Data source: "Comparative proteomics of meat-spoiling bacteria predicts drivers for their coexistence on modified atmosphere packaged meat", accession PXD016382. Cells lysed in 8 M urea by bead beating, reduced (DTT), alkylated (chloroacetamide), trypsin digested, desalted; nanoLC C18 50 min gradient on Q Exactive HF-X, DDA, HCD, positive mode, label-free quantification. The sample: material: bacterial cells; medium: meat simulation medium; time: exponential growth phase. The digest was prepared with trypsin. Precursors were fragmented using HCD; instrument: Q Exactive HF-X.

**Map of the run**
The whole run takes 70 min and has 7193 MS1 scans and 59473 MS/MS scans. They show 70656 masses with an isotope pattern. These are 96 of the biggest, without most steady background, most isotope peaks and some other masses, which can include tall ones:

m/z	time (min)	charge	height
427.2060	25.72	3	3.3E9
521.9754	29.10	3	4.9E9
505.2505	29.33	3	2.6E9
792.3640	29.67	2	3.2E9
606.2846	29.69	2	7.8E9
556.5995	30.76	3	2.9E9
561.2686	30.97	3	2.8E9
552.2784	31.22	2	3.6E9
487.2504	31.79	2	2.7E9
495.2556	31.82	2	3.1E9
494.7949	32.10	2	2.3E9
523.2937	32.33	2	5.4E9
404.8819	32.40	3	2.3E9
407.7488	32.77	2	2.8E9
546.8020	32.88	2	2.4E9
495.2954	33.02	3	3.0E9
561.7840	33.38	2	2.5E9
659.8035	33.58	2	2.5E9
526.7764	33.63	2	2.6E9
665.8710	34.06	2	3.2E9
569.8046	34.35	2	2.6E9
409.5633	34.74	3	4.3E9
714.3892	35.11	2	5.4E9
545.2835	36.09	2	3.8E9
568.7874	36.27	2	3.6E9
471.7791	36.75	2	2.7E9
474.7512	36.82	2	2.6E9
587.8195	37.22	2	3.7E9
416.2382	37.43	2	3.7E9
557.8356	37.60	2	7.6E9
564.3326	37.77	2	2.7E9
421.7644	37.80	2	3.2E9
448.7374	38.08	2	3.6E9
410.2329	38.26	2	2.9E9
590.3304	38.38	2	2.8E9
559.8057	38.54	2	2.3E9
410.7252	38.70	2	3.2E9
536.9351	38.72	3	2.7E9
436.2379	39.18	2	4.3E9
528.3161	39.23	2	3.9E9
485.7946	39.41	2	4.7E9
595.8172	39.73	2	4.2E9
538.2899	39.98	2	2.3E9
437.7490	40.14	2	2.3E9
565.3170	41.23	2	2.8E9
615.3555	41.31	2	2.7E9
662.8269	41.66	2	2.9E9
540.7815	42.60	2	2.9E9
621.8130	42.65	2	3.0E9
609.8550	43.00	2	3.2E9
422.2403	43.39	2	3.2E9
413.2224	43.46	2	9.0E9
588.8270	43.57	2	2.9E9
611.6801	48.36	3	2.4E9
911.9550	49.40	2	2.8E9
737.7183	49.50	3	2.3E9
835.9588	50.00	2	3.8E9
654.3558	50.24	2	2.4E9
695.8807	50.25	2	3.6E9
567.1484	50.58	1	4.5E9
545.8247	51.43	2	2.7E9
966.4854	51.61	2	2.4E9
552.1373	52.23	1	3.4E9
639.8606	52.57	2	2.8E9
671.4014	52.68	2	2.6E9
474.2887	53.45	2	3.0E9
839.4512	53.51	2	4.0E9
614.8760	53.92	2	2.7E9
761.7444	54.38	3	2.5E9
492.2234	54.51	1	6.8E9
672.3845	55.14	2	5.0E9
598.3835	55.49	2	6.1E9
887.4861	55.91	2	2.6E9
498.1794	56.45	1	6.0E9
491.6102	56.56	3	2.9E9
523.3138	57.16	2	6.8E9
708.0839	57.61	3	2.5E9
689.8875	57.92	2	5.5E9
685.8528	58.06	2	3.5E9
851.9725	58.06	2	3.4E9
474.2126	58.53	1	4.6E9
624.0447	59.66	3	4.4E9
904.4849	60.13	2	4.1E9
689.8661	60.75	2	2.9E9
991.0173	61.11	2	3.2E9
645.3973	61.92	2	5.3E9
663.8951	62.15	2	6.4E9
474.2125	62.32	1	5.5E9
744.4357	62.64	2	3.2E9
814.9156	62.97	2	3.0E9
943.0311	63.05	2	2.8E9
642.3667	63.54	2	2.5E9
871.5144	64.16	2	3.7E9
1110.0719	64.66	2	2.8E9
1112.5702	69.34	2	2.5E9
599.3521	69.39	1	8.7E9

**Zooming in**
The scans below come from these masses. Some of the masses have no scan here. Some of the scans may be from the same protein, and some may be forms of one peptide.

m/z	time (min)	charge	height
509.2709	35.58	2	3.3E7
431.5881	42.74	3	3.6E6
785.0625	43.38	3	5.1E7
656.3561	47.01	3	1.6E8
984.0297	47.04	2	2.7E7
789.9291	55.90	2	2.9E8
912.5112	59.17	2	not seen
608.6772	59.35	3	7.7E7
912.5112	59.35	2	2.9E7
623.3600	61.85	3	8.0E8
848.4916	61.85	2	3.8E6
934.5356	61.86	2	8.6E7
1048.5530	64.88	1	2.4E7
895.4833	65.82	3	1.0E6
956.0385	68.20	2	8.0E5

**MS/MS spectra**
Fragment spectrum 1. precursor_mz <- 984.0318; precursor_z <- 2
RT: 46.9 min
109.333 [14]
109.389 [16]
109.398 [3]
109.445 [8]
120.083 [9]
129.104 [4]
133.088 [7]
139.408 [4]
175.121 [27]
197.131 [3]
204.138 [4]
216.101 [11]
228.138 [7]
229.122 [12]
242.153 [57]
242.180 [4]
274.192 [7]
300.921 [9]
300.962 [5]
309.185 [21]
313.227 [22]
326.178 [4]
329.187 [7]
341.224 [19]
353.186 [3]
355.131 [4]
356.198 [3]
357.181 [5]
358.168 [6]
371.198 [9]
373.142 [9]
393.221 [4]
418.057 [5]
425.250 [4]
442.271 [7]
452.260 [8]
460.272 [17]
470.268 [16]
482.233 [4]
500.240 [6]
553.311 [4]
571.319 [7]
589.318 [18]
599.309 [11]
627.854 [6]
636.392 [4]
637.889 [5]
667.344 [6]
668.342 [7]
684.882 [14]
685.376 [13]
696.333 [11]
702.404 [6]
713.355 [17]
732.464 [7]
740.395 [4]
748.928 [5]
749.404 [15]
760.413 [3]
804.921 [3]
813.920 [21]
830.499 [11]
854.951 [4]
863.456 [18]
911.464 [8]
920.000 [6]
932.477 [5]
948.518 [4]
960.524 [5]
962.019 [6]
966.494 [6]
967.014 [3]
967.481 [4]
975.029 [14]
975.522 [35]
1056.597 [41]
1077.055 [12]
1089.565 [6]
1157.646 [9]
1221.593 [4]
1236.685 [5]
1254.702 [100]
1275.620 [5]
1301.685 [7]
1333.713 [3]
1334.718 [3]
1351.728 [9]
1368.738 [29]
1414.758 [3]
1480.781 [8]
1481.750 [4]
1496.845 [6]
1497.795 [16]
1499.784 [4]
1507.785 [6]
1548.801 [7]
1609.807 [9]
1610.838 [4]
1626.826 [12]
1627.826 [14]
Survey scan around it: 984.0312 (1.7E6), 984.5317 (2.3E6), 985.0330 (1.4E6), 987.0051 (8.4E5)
Possible sequences: {"AGLVEENPTPEKIEWVR": "confident, 99%"}
From: Glutamate--tRNA ligase (gltX, A0A7Z8G574)
Fragment ions: 175.121: y(1)+; 229.122: internal VE; 242.153: b(3)+; 274.192: y(2)+; 313.227: a(4)+; 341.224: b(4)+; 355.131: internal EEN-H2O; 358.168: internal VEE; 373.142: internal EEN; 442.271: a(5)+; 452.260: b(5)-H2O+; 460.272: y(3)+; 470.268: b(5)+; 571.319: a(6)+; 589.318: y(4)+; 599.309: b(6)+; 627.854: y(10)++; 684.882: y(11)++; 685.376: y(5)-NH3+; 696.333: b(7)-NH3+; 702.404: y(5)+; 713.355: b(7)+; 740.395: y(12)-H2O++; 749.404: y(12)++; 804.921: y(13)-H2O++; 813.920: y(13)++; 830.499: y(6)+; 854.951: y(14)-NH3++; 863.456: y(14)++; 911.464: b(9)+; 920.000: y(15)++; 948.518: y(16)++; 975.029: parent-H2O++; 975.522: parent-NH3++; 1056.597: y(8)+; 1157.646: y(9)+; 1236.685: y(10)-H2O+; 1254.702: y(10)+; 1351.728: y(11)-NH3+; 1368.738: y(11)+; 1497.795: y(12)+; 1507.785: b(14)+; 1609.807: y(13)-NH3+; 1626.826: y(13)+; 1627.826: y(13)+ M+1

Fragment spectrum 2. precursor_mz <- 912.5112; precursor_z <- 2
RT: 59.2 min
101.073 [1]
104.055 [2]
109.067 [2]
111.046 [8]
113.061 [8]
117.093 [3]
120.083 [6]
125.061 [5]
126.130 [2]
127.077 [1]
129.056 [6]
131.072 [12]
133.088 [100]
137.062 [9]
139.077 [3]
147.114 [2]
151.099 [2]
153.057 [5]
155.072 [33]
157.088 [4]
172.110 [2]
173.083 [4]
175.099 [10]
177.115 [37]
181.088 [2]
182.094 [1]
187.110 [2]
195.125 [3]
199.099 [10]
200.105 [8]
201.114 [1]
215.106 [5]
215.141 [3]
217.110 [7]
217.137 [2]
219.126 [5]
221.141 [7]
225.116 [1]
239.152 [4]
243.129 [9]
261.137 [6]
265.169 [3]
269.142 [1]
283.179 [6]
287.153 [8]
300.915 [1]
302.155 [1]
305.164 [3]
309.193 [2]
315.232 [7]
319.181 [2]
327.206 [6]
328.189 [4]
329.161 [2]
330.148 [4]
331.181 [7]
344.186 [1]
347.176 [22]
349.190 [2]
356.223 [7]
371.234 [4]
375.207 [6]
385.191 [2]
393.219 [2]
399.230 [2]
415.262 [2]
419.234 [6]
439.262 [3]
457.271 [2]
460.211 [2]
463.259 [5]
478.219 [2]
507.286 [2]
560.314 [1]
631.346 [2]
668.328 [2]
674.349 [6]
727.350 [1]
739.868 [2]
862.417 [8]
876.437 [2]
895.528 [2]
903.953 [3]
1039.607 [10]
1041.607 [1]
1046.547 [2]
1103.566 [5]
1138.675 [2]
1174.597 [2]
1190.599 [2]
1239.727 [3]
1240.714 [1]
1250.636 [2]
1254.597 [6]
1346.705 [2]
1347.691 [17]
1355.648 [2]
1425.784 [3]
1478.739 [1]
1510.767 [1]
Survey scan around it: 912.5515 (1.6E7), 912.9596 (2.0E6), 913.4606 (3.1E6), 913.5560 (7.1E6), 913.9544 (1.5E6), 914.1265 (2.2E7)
Possible sequences: {"DVLAGETVPVVLEAFHK": "probable, 90%"}
From: Glutamate--tRNA ligase (gltX, A0A7Z8G574)
Fragment ions: 120.083: immonium F; 147.114: y(1)+; 187.110: a(2)+; 215.106: b(2)+; 328.189: b(3)+; 371.234: a(4)+; 399.230: b(4)+; 463.259: y(8)-NH3++; 668.328: b(7)-H2O+; 1039.607: y(9)+; 1138.675: y(10)+; 1239.727: y(11)+; 1425.784: y(13)+

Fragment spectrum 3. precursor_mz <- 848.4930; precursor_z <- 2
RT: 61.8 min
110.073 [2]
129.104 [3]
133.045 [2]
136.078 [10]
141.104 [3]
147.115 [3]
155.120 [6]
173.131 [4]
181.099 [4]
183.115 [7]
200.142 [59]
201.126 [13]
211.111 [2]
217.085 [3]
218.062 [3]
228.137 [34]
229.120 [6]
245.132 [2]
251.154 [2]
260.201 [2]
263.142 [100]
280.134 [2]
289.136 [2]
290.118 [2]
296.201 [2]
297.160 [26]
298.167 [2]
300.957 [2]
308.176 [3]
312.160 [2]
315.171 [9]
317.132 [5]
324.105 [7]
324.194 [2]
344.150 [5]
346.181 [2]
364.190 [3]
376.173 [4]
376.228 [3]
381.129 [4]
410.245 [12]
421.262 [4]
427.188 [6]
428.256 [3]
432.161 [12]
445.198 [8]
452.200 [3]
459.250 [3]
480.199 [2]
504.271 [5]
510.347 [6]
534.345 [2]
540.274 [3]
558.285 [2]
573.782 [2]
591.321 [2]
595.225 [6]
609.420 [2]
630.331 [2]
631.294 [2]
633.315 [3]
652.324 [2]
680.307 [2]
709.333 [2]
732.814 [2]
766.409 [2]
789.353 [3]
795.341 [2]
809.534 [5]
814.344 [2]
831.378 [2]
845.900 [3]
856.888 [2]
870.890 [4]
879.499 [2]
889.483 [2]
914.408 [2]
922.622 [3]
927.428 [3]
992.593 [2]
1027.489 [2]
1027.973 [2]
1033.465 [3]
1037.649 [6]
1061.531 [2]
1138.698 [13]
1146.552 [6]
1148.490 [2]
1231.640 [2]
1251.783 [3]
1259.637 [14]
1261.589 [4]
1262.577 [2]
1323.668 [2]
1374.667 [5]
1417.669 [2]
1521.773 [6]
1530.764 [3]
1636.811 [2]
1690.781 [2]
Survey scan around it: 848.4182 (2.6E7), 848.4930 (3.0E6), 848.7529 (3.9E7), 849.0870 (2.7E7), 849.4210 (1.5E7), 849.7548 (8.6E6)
Possible sequences: {"DLDTLTDLSLVHLIK": "confident, 99%"}
From: Glutamate--tRNA ligase (gltX, A0A7Z8G574)
Fragment ions: 110.073: immonium H; 129.104: y(1)-H2O+; 147.115: y(1)+; 201.126: a(2)+; 211.111: b(2)-H2O+; 229.120: b(2)+; 260.201: y(2)+; 344.150: b(3)+; 427.188: b(4)-H2O+; 445.198: b(4)+; 510.347: y(4)+; 540.274: b(5)-H2O+; 558.285: b(5)+; 609.420: y(5)+; 809.534: y(7)+; 922.622: y(8)+; 1037.649: y(9)+; 1138.698: y(10)+; 1251.783: y(11)+

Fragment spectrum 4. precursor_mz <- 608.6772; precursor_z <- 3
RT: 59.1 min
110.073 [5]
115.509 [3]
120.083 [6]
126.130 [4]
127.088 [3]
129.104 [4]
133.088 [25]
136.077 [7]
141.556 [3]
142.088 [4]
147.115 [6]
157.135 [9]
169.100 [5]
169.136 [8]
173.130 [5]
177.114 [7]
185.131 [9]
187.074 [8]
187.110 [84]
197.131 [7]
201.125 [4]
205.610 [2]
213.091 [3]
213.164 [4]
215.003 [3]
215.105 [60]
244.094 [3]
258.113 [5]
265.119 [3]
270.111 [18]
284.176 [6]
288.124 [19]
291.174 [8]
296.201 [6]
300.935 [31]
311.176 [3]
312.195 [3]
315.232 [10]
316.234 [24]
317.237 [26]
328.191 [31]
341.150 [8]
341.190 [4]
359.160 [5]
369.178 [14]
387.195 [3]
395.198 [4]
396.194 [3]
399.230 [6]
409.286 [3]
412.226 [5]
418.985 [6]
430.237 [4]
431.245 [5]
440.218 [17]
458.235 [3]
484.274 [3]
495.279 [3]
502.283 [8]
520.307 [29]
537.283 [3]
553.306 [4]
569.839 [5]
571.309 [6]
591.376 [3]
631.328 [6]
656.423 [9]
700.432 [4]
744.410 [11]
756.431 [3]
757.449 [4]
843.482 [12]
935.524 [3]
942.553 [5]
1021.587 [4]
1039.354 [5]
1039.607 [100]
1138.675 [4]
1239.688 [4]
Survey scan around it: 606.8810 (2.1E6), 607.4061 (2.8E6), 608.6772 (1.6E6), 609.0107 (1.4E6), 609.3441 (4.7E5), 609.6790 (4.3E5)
The same neutral mass as scan 2, in a different charge state and at about the same time. Shared peaks include scan 2's b(2)+, b(3)+, b(4)+, y(1)+, y(9)+ and y(10)+.
Possible sequences: {"DVLAGETVPVVLEAFHK": "confident, 99%"}
From: Glutamate--tRNA ligase (gltX, A0A7Z8G574)
Fragment ions: 110.073: immonium H; 120.083: immonium F; 129.104: y(1)-H2O+; 147.115: y(1)+; 157.135: internal LA-CO; 169.136: internal VP-CO; 173.130: internal TV-CO; 185.131: internal LA; 187.074: internal GE; 187.110: a(2)+; 197.131: internal VP; 201.125: internal TV; 213.164: internal VL; 215.105: b(2)+; 258.113: internal AGE; 270.111: internal GET-H2O; 284.176: y(2)+; 288.124: internal GET; 296.201: internal VPV; 328.191: b(3)+; 359.160: internal AGET; 387.195: internal GETV; 399.230: b(4)+; 409.286: internal PVVL; 431.245: y(3)+; 484.274: y(4)-H2O+; 502.283: y(4)+; 520.307: y(9)++; 569.839: y(10)++; 631.328: y(5)+; 744.410: y(6)+; 843.482: y(7)+; 942.553: y(8)+; 1021.587: y(9)-H2O+; 1039.607: y(9)+; 1138.675: y(10)+

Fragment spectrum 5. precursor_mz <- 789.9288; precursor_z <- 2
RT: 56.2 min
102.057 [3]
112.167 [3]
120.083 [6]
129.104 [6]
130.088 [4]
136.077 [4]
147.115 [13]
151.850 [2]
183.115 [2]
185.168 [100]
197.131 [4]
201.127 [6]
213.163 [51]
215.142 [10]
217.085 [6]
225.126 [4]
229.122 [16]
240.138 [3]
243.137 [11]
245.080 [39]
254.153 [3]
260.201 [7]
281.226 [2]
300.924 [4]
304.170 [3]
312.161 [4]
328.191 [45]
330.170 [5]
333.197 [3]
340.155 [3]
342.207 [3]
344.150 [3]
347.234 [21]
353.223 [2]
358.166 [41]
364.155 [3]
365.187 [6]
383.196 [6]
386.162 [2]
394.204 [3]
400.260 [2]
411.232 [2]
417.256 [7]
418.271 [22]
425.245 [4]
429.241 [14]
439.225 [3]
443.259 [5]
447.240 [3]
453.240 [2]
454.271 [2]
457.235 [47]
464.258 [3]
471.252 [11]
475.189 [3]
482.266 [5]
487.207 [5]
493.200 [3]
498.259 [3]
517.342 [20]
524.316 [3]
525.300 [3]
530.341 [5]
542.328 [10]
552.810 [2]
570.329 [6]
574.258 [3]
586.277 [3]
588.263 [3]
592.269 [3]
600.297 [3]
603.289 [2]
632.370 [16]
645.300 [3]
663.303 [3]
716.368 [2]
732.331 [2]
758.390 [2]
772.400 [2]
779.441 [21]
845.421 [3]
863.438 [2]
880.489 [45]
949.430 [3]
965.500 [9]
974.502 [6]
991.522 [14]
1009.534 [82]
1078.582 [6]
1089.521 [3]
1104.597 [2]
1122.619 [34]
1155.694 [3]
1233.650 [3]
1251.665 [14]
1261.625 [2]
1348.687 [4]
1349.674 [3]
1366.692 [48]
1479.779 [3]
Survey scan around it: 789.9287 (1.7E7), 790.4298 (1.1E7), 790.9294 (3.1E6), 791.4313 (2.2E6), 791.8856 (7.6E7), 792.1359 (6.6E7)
Possible sequences: {"VLDEIETFDVASIK": "confident, 99%"}
From: Glutamate--tRNA ligase (gltX, A0A7Z8G574)
Fragment ions: 102.057: immonium E; 120.083: immonium F; 129.104: y(1)-H2O+; 130.088: y(1)-NH3+; 147.115: y(1)+; 183.115: internal SI-H2O; 185.168: a(2)+; 201.127: internal SI; 213.163: b(2)+; 215.142: internal EI-CO; 217.085: internal DE-CO; 225.126: internal EI-H2O; 229.122: internal LD; 243.137: internal EI; 245.080: internal DE; 260.201: y(2)+; 328.191: b(3)+; 340.155: internal LDE-H2O; 347.234: y(3)+; 358.166: internal LDE; 364.155: internal TFD; 400.260: y(4)-H2O+; 418.271: y(4)+; 429.241: a(4)+; 439.225: b(4)-H2O+; 457.235: b(4)+; 471.252: internal LDEI; 487.207: internal DEIE; 493.200: internal ETFD; 517.342: y(5)+; 552.810: y(10)-H2O++; 632.370: y(6)+; 779.441: y(7)+; 880.489: y(8)+; 991.522: y(9)-H2O+; 1009.534: y(9)+; 1122.619: y(10)+; 1233.650: y(11)-H2O+; 1251.665: y(11)+; 1348.687: y(12)-H2O+; 1349.674: y(12)-NH3+; 1366.692: y(12)+; 1479.779: y(13)+

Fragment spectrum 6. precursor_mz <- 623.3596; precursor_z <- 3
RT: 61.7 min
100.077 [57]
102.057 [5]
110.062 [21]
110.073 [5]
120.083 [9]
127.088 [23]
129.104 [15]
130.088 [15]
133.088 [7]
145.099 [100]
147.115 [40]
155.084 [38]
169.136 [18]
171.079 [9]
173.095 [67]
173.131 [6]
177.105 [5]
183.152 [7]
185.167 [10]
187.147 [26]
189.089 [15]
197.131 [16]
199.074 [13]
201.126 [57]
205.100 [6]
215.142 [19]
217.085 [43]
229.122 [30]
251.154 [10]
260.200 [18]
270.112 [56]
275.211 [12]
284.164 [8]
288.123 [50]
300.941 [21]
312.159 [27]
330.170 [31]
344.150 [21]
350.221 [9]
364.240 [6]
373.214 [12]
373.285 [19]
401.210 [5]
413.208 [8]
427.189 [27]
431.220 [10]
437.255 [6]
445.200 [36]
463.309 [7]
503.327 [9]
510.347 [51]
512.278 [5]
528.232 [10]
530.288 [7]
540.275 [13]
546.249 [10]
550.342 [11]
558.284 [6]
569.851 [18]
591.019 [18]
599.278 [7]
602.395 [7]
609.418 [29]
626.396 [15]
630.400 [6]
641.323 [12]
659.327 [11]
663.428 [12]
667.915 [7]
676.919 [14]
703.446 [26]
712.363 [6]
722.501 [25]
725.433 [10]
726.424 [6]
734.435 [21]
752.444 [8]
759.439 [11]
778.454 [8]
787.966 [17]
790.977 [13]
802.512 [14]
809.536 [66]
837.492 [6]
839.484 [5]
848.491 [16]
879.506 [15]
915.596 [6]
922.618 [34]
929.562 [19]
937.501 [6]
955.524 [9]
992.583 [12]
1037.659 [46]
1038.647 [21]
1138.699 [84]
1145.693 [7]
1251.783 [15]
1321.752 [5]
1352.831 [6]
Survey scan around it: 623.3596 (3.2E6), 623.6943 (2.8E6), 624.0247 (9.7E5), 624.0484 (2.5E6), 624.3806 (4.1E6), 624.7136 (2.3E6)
Relative to scan 3, the neutral mass is about 172.09 Da heavier. The two peak together, so the shorter may have broken off the longer in the ion source. Recurring here: that scan's y(2)+, y(4)+, y(5)+, y(7)+, y(8)+, y(9)+, y(10)+ and y(11)+. Shifted by that mass: scan 3's b(2)+ to 401.210 (b(4)+ here).
Possible sequences: {"ATDLDTLTDLSLVHLIK": "confident, 99%"}
From: Glutamate--tRNA ligase (gltX, A0A7Z8G574)
Fragment ions: 110.073: immonium H; 129.104: y(1)-H2O+; 130.088: y(1)-NH3+; 145.099: a(2)+; 147.115: y(1)+; 155.084: b(2)-H2O+; 173.095: b(2)+; 173.131: internal LS-CO; 187.147: y(3)++; 189.089: internal TD-CO; 199.074: internal TD-H2O; 201.126: internal LS; 215.142: internal TL; 217.085: internal TD; 229.122: internal DL; 251.154: internal HL; 260.200: y(2)+; 270.112: b(3)-H2O+; 288.123: b(3)+; 312.159: internal TDL-H2O; 330.170: internal TDL; 344.150: internal DLD; 350.221: internal LVH; 364.240: internal HLI; 373.214: a(4)+; 373.285: y(3)+; 401.210: b(4)+; 431.220: internal DTLT; 437.255: internal SLVH; 445.200: internal TDLD; 463.309: internal LVHL; 510.347: y(4)+; 569.851: y(10)++; 599.278: b(6)-H2O+; 609.418: y(5)+; 626.396: y(11)++; 667.915: y(12)-H2O++; 676.919: y(12)++; 712.363: b(7)-H2O+; 722.501: y(6)+; 725.433: y(13)-H2O++; 734.435: y(13)++; 790.977: y(14)++; 809.536: y(7)+; 839.484: y(15)-H2O++; 848.491: y(15)++; 922.618: y(8)+; 1037.659: y(9)+; 1138.699: y(10)+; 1251.783: y(11)+; 1352.831: y(12)+
Probable co-eluting peptide: VPVATGSLTELVTVLDKK [z=3] - 197.131: b(2)+; 275.211: y(2)+; 503.327: y(4)+; 602.395: y(5)+; 703.446: y(6)+; 802.512: y(7)+; 915.596: y(8)+; 955.524: b(10)+; 1145.693: y(10)+

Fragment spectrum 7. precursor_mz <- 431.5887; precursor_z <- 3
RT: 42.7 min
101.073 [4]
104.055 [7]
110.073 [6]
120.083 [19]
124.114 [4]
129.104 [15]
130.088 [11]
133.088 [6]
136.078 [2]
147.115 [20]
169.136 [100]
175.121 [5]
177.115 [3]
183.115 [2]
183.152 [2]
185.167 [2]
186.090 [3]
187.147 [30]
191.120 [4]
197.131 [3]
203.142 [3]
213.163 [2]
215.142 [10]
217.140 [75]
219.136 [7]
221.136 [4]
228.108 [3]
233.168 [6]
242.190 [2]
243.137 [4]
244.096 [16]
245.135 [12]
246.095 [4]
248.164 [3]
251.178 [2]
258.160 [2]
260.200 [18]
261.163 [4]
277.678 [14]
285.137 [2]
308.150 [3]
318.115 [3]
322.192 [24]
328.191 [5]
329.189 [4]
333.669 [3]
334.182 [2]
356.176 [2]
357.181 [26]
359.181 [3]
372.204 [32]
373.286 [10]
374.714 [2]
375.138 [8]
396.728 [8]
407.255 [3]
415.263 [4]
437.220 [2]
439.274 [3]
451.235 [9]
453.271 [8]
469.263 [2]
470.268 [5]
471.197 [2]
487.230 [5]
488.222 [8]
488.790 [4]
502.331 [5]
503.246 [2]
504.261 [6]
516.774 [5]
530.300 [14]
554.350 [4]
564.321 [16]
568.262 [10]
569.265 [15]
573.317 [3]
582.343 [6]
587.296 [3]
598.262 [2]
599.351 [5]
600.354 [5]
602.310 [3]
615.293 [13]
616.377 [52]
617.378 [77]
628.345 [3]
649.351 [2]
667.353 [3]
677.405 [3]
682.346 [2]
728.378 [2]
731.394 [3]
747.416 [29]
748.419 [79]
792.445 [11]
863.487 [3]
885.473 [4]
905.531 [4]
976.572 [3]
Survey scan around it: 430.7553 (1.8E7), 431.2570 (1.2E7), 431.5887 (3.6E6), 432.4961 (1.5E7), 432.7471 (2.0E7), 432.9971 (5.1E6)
Possible sequences: {"AKAHLEAAIANLA": "probable, 90%"}
From: Glutamate--tRNA ligase (gltX, A0A7Z8G574)
Fragment ions: 110.073: immonium H; 183.115: b(2)-NH3+; 203.142: y(2)+; 396.728: b(8)++; 453.271: b(9)++; 488.790: b(10)++; 792.445: b(8)+; 905.531: b(9)+; 976.572: b(10)+
Probable co-eluting peptide: TRNPIIFAFHPSAQK [z=4] - 147.115: y(1)+; 258.160: b(2)+; 372.204: b(3)+; 530.300: y(5)+; 582.343: b(5)+; 885.473: y(8)+

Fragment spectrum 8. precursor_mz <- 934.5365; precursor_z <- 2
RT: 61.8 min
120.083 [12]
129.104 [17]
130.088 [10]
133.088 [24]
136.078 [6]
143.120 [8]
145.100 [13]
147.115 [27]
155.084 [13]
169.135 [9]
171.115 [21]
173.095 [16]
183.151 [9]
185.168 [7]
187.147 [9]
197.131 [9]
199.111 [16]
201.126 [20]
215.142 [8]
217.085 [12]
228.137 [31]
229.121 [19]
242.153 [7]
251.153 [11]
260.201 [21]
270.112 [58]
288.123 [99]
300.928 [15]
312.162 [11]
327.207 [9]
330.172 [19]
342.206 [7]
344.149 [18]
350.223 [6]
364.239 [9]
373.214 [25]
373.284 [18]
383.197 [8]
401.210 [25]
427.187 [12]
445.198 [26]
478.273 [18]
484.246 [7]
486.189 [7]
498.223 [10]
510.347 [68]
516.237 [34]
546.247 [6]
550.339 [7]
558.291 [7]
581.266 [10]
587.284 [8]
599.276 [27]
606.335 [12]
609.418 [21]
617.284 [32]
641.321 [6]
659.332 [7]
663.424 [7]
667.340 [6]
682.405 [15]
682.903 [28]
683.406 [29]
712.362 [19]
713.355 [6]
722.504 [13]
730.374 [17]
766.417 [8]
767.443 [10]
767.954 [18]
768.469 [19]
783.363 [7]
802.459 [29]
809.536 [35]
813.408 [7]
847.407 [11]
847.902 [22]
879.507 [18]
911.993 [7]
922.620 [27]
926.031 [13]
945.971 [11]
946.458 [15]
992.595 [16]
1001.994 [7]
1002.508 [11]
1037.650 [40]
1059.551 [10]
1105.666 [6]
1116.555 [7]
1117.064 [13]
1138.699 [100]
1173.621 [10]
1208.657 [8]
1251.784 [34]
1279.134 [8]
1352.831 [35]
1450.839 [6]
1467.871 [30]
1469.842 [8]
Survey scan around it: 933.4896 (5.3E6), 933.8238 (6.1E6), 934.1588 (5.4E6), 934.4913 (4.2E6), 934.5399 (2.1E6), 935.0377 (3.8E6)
The same neutral mass as scan 6, at another charge and at about the same time. Recurring here: that scan's y(5)+, y(6)+, y(7)+, y(8)+, y(9)+, y(10)+, y(11)+ and y(12)+.
Possible sequences: {"ATDLDTLTDLSLVHLIK": "confident, 99%"}
From: Glutamate--tRNA ligase (gltX, A0A7Z8G574)
Fragment ions: 129.104: y(1)-H2O+; 130.088: y(1)-NH3+; 145.100: a(2)+; 147.115: y(1)+; 155.084: b(2)-H2O+; 173.095: b(2)+; 187.147: internal TL-CO; 197.131: internal TL-H2O; 201.126: internal LS; 215.142: internal TL; 217.085: internal TD; 229.121: internal DL; 251.153: internal HL; 260.201: y(2)+; 270.112: b(3)-H2O+; 288.123: b(3)+; 312.162: internal TDL-H2O; 330.172: internal TDL; 344.149: internal DLD; 350.223: internal LVH; 364.239: internal HLI; 373.214: a(4)+; 373.284: y(3)+; 383.197: b(4)-H2O+; 401.210: b(4)+; 445.198: internal TDLD; 498.223: b(5)-H2O+; 510.347: y(4)+; 516.237: b(5)+; 599.276: b(6)-H2O+; 609.418: y(5)+; 617.284: b(6)+; 712.362: b(7)-H2O+; 722.504: y(6)+; 730.374: b(7)+; 809.536: y(7)+; 813.408: b(8)-H2O+; 922.620: y(8)+; 926.031: parent-NH3++; 946.458: b(9)+; 1037.650: y(9)+; 1138.699: y(10)+; 1251.784: y(11)+; 1352.831: y(12)+; 1450.839: y(13)-NH3+; 1467.871: y(13)+

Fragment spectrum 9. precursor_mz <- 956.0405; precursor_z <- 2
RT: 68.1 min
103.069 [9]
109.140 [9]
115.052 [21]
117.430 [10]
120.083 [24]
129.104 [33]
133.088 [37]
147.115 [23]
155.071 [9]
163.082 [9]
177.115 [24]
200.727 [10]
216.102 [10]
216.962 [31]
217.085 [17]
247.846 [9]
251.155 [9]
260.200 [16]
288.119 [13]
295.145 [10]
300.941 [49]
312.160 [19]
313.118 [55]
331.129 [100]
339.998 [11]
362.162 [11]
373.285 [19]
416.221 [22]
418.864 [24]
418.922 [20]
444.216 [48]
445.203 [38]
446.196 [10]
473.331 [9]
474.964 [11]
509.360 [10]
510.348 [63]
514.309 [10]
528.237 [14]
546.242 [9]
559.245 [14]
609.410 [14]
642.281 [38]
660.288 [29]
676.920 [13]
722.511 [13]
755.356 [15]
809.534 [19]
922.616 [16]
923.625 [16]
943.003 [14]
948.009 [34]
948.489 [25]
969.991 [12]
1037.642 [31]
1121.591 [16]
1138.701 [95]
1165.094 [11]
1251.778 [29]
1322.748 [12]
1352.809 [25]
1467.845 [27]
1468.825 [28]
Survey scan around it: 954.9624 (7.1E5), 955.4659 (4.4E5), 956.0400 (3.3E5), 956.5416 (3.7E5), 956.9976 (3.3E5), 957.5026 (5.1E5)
Compared with scan 8, the neutral mass is about 43.01 Da heavier. The peaks in common include that scan's y(6)+, y(7)+, y(8)+, y(9)+, y(10)+, y(11)+, y(12)+ and y(13)+. Shifted by that mass: that scan's b(2)+ to 216.102, b(3)+ to 331.129, b(4)+ to 444.216, b(5)+ to 559.245, b(6)+ to 660.288.
Possible sequences: {"(+43.01)-ATDLDTLTDLSLVHLIK": "probable, 90%"}
From: Glutamate--tRNA ligase (gltX, A0A7Z8G574)
Fragment ions: 115.052: b(1)+; 129.104: y(1)-H2O+; 147.115: y(1)+; 216.102: b(2)+; 217.085: internal TD; 251.155: internal HL; 260.200: y(2)+; 313.118: b(3)-H2O+; 331.129: b(3)+; 373.285: y(3)+; 416.221: a(4)+; 444.216: b(4)+; 510.348: y(4)+; 559.245: b(5)+; 609.410: y(5)+; 642.281: b(6)-H2O+; 660.288: b(6)+; 676.920: y(12)++; 722.511: y(6)+; 755.356: b(7)-H2O+; 809.534: y(7)+; 922.616: y(8)+; 923.625: y(8)+ M+1; 1037.642: y(9)+; 1138.701: y(10)+; 1251.778: y(11)+; 1352.809: y(12)+; 1467.845: y(13)+

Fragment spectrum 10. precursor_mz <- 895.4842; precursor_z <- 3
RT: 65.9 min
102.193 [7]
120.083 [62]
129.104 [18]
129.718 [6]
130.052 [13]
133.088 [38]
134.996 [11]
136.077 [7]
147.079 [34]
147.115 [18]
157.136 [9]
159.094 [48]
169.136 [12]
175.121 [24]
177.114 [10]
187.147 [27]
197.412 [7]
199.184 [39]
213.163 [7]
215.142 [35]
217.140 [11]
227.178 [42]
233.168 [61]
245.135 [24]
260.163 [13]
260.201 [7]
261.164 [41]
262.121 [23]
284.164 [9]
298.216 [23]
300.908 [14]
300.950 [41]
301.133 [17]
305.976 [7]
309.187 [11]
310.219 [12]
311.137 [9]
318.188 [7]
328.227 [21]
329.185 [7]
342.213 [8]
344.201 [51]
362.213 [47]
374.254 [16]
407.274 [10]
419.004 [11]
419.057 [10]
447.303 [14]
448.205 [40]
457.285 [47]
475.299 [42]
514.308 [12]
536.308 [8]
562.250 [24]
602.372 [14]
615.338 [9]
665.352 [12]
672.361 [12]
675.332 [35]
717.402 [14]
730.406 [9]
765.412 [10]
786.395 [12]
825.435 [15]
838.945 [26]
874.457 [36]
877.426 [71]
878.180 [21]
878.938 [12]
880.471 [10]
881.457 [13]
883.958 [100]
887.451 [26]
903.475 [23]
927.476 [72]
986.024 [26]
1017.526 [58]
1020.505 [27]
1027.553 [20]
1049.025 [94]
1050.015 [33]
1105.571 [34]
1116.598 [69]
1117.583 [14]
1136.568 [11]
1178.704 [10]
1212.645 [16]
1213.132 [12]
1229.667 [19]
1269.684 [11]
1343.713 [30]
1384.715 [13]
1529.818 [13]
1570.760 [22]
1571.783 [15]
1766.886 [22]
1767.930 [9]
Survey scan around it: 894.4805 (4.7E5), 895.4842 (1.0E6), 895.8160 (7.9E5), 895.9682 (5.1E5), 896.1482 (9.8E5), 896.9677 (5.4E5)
Possible sequences: {"FITLLGWSPVGEDEIFSKEEFIK": "confident, 99%"}
From: Glutamate--tRNA ligase (gltX, A0A7Z8G574)
Fragment ions: 120.083: immonium F; 129.104: y(1)-H2O+; 147.115: y(1)+; 159.094: immonium W; 233.168: a(2)+; 260.201: y(2)+; 261.164: b(2)+; 284.164: internal SPV; 310.219: internal ITL-H2O; 328.227: internal ITL; 344.201: b(3)-H2O+; 362.213: b(3)+; 407.274: y(3)+; 447.303: a(4)+; 457.285: b(4)-H2O+; 475.299: b(4)+; 536.308: y(4)+; 665.352: y(5)+; 880.471: y(7)+; 883.958: y(15)++; 927.476: y(16)++; 1020.505: y(17)++; 1027.553: y(8)+; 1049.025: y(18)++; 1105.571: y(19)++; 1212.645: y(21)++; 1213.132: b(21)++; 1269.684: y(10)+; 1384.715: y(11)+; 1570.760: y(13)+; 1766.886: y(15)+

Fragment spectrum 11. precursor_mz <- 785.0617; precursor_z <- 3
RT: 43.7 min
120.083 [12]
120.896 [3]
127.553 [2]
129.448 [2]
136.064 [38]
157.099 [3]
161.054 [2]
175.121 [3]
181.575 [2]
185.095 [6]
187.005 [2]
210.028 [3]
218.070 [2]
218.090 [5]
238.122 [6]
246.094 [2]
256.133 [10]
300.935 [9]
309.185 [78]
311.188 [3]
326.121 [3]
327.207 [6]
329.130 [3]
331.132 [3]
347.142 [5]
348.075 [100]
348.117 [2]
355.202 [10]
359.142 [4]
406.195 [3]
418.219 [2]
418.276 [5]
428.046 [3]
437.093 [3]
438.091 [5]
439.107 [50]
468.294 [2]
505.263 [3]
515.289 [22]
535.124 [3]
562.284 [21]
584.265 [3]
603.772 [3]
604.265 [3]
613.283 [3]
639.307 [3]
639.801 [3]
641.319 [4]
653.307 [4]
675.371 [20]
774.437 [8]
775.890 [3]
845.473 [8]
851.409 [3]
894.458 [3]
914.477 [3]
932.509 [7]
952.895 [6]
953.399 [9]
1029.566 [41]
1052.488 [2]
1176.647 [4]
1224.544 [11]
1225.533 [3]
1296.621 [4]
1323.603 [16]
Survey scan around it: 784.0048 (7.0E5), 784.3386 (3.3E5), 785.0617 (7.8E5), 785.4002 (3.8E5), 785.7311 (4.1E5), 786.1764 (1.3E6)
Possible sequences: no reliable match

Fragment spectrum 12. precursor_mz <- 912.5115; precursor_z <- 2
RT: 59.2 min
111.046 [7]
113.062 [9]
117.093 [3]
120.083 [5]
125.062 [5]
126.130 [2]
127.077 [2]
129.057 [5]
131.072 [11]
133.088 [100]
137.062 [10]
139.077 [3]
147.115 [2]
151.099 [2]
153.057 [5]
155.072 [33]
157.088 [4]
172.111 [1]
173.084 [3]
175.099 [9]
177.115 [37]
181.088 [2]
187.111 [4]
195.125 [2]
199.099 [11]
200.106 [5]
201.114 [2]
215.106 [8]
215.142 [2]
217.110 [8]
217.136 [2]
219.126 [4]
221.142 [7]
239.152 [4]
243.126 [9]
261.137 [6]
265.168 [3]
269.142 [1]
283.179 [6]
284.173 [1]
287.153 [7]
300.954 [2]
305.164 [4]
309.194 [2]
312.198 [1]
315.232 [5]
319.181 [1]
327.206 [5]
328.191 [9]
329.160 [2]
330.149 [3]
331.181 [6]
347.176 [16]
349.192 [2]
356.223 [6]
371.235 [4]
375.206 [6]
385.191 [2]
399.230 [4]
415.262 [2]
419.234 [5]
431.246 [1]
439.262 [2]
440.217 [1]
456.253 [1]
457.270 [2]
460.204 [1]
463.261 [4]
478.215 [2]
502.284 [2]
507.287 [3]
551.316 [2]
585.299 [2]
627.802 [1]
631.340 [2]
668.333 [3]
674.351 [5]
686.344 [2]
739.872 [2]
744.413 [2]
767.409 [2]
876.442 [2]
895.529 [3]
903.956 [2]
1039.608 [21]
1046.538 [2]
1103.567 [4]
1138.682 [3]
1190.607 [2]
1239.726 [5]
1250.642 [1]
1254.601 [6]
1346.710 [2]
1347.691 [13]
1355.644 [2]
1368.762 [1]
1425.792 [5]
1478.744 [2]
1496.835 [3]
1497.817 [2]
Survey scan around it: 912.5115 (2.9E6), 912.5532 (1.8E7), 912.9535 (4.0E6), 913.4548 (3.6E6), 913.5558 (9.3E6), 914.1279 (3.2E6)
Same precursor as scan 2 and at about the same time. Shared peaks include scan 2's b(2)+, b(3)+, b(4)+, y(1)+, y(9)+, y(10)+, y(11)+ and y(13)+.
Possible sequences: {"DVLAGETVPVVLEAFHK": "confident, 99%"}
From: Glutamate--tRNA ligase (gltX, A0A7Z8G574)
Fragment ions: 120.083: immonium F; 147.115: y(1)+; 187.111: a(2)+; 215.106: b(2)+; 284.173: y(2)+; 328.191: b(3)+; 371.235: a(4)+; 399.230: b(4)+; 431.246: y(3)+; 456.253: b(5)+; 502.284: y(4)+; 585.299: b(6)+; 668.333: b(7)-H2O+; 686.344: b(7)+; 744.413: y(6)+; 767.409: b(8)-H2O+; 1039.608: y(9)+; 1138.682: y(10)+; 1239.726: y(11)+; 1368.762: y(12)+; 1425.792: y(13)+; 1496.835: y(14)+

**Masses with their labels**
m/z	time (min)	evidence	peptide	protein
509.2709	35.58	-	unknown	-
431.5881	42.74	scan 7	AKAHLEAAIANLA	gltX
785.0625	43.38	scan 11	unknown	-
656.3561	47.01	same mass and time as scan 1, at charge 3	AGLVEENPTPEKIEWVR	gltX
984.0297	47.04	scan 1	AGLVEENPTPEKIEWVR	gltX
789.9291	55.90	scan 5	VLDEIETFDVASIK	gltX
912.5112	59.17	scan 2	DVLAGETVPVVLEAFHK	gltX
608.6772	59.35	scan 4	DVLAGETVPVVLEAFHK	gltX
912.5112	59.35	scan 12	DVLAGETVPVVLEAFHK	gltX
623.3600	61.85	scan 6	ATDLDTLTDLSLVHLIK	gltX
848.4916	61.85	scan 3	DLDTLTDLSLVHLIK	gltX
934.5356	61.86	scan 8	ATDLDTLTDLSLVHLIK	gltX
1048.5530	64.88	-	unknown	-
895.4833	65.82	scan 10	FITLLGWSPVGEDEIFSKEEFIK	gltX
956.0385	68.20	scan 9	(+43.01)-ATDLDTLTDLSLVHLIK	gltX

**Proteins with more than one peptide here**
- Scans 1, 2, 3, 4, 5, 6, 7, 8, 9, 10 and 12: 7 peptides of Glutamate--tRNA ligase (gltX, A0A7Z8G574). These scans cover residues 282-304, 333-366, 402-432 and 478-490 of its 490 residues.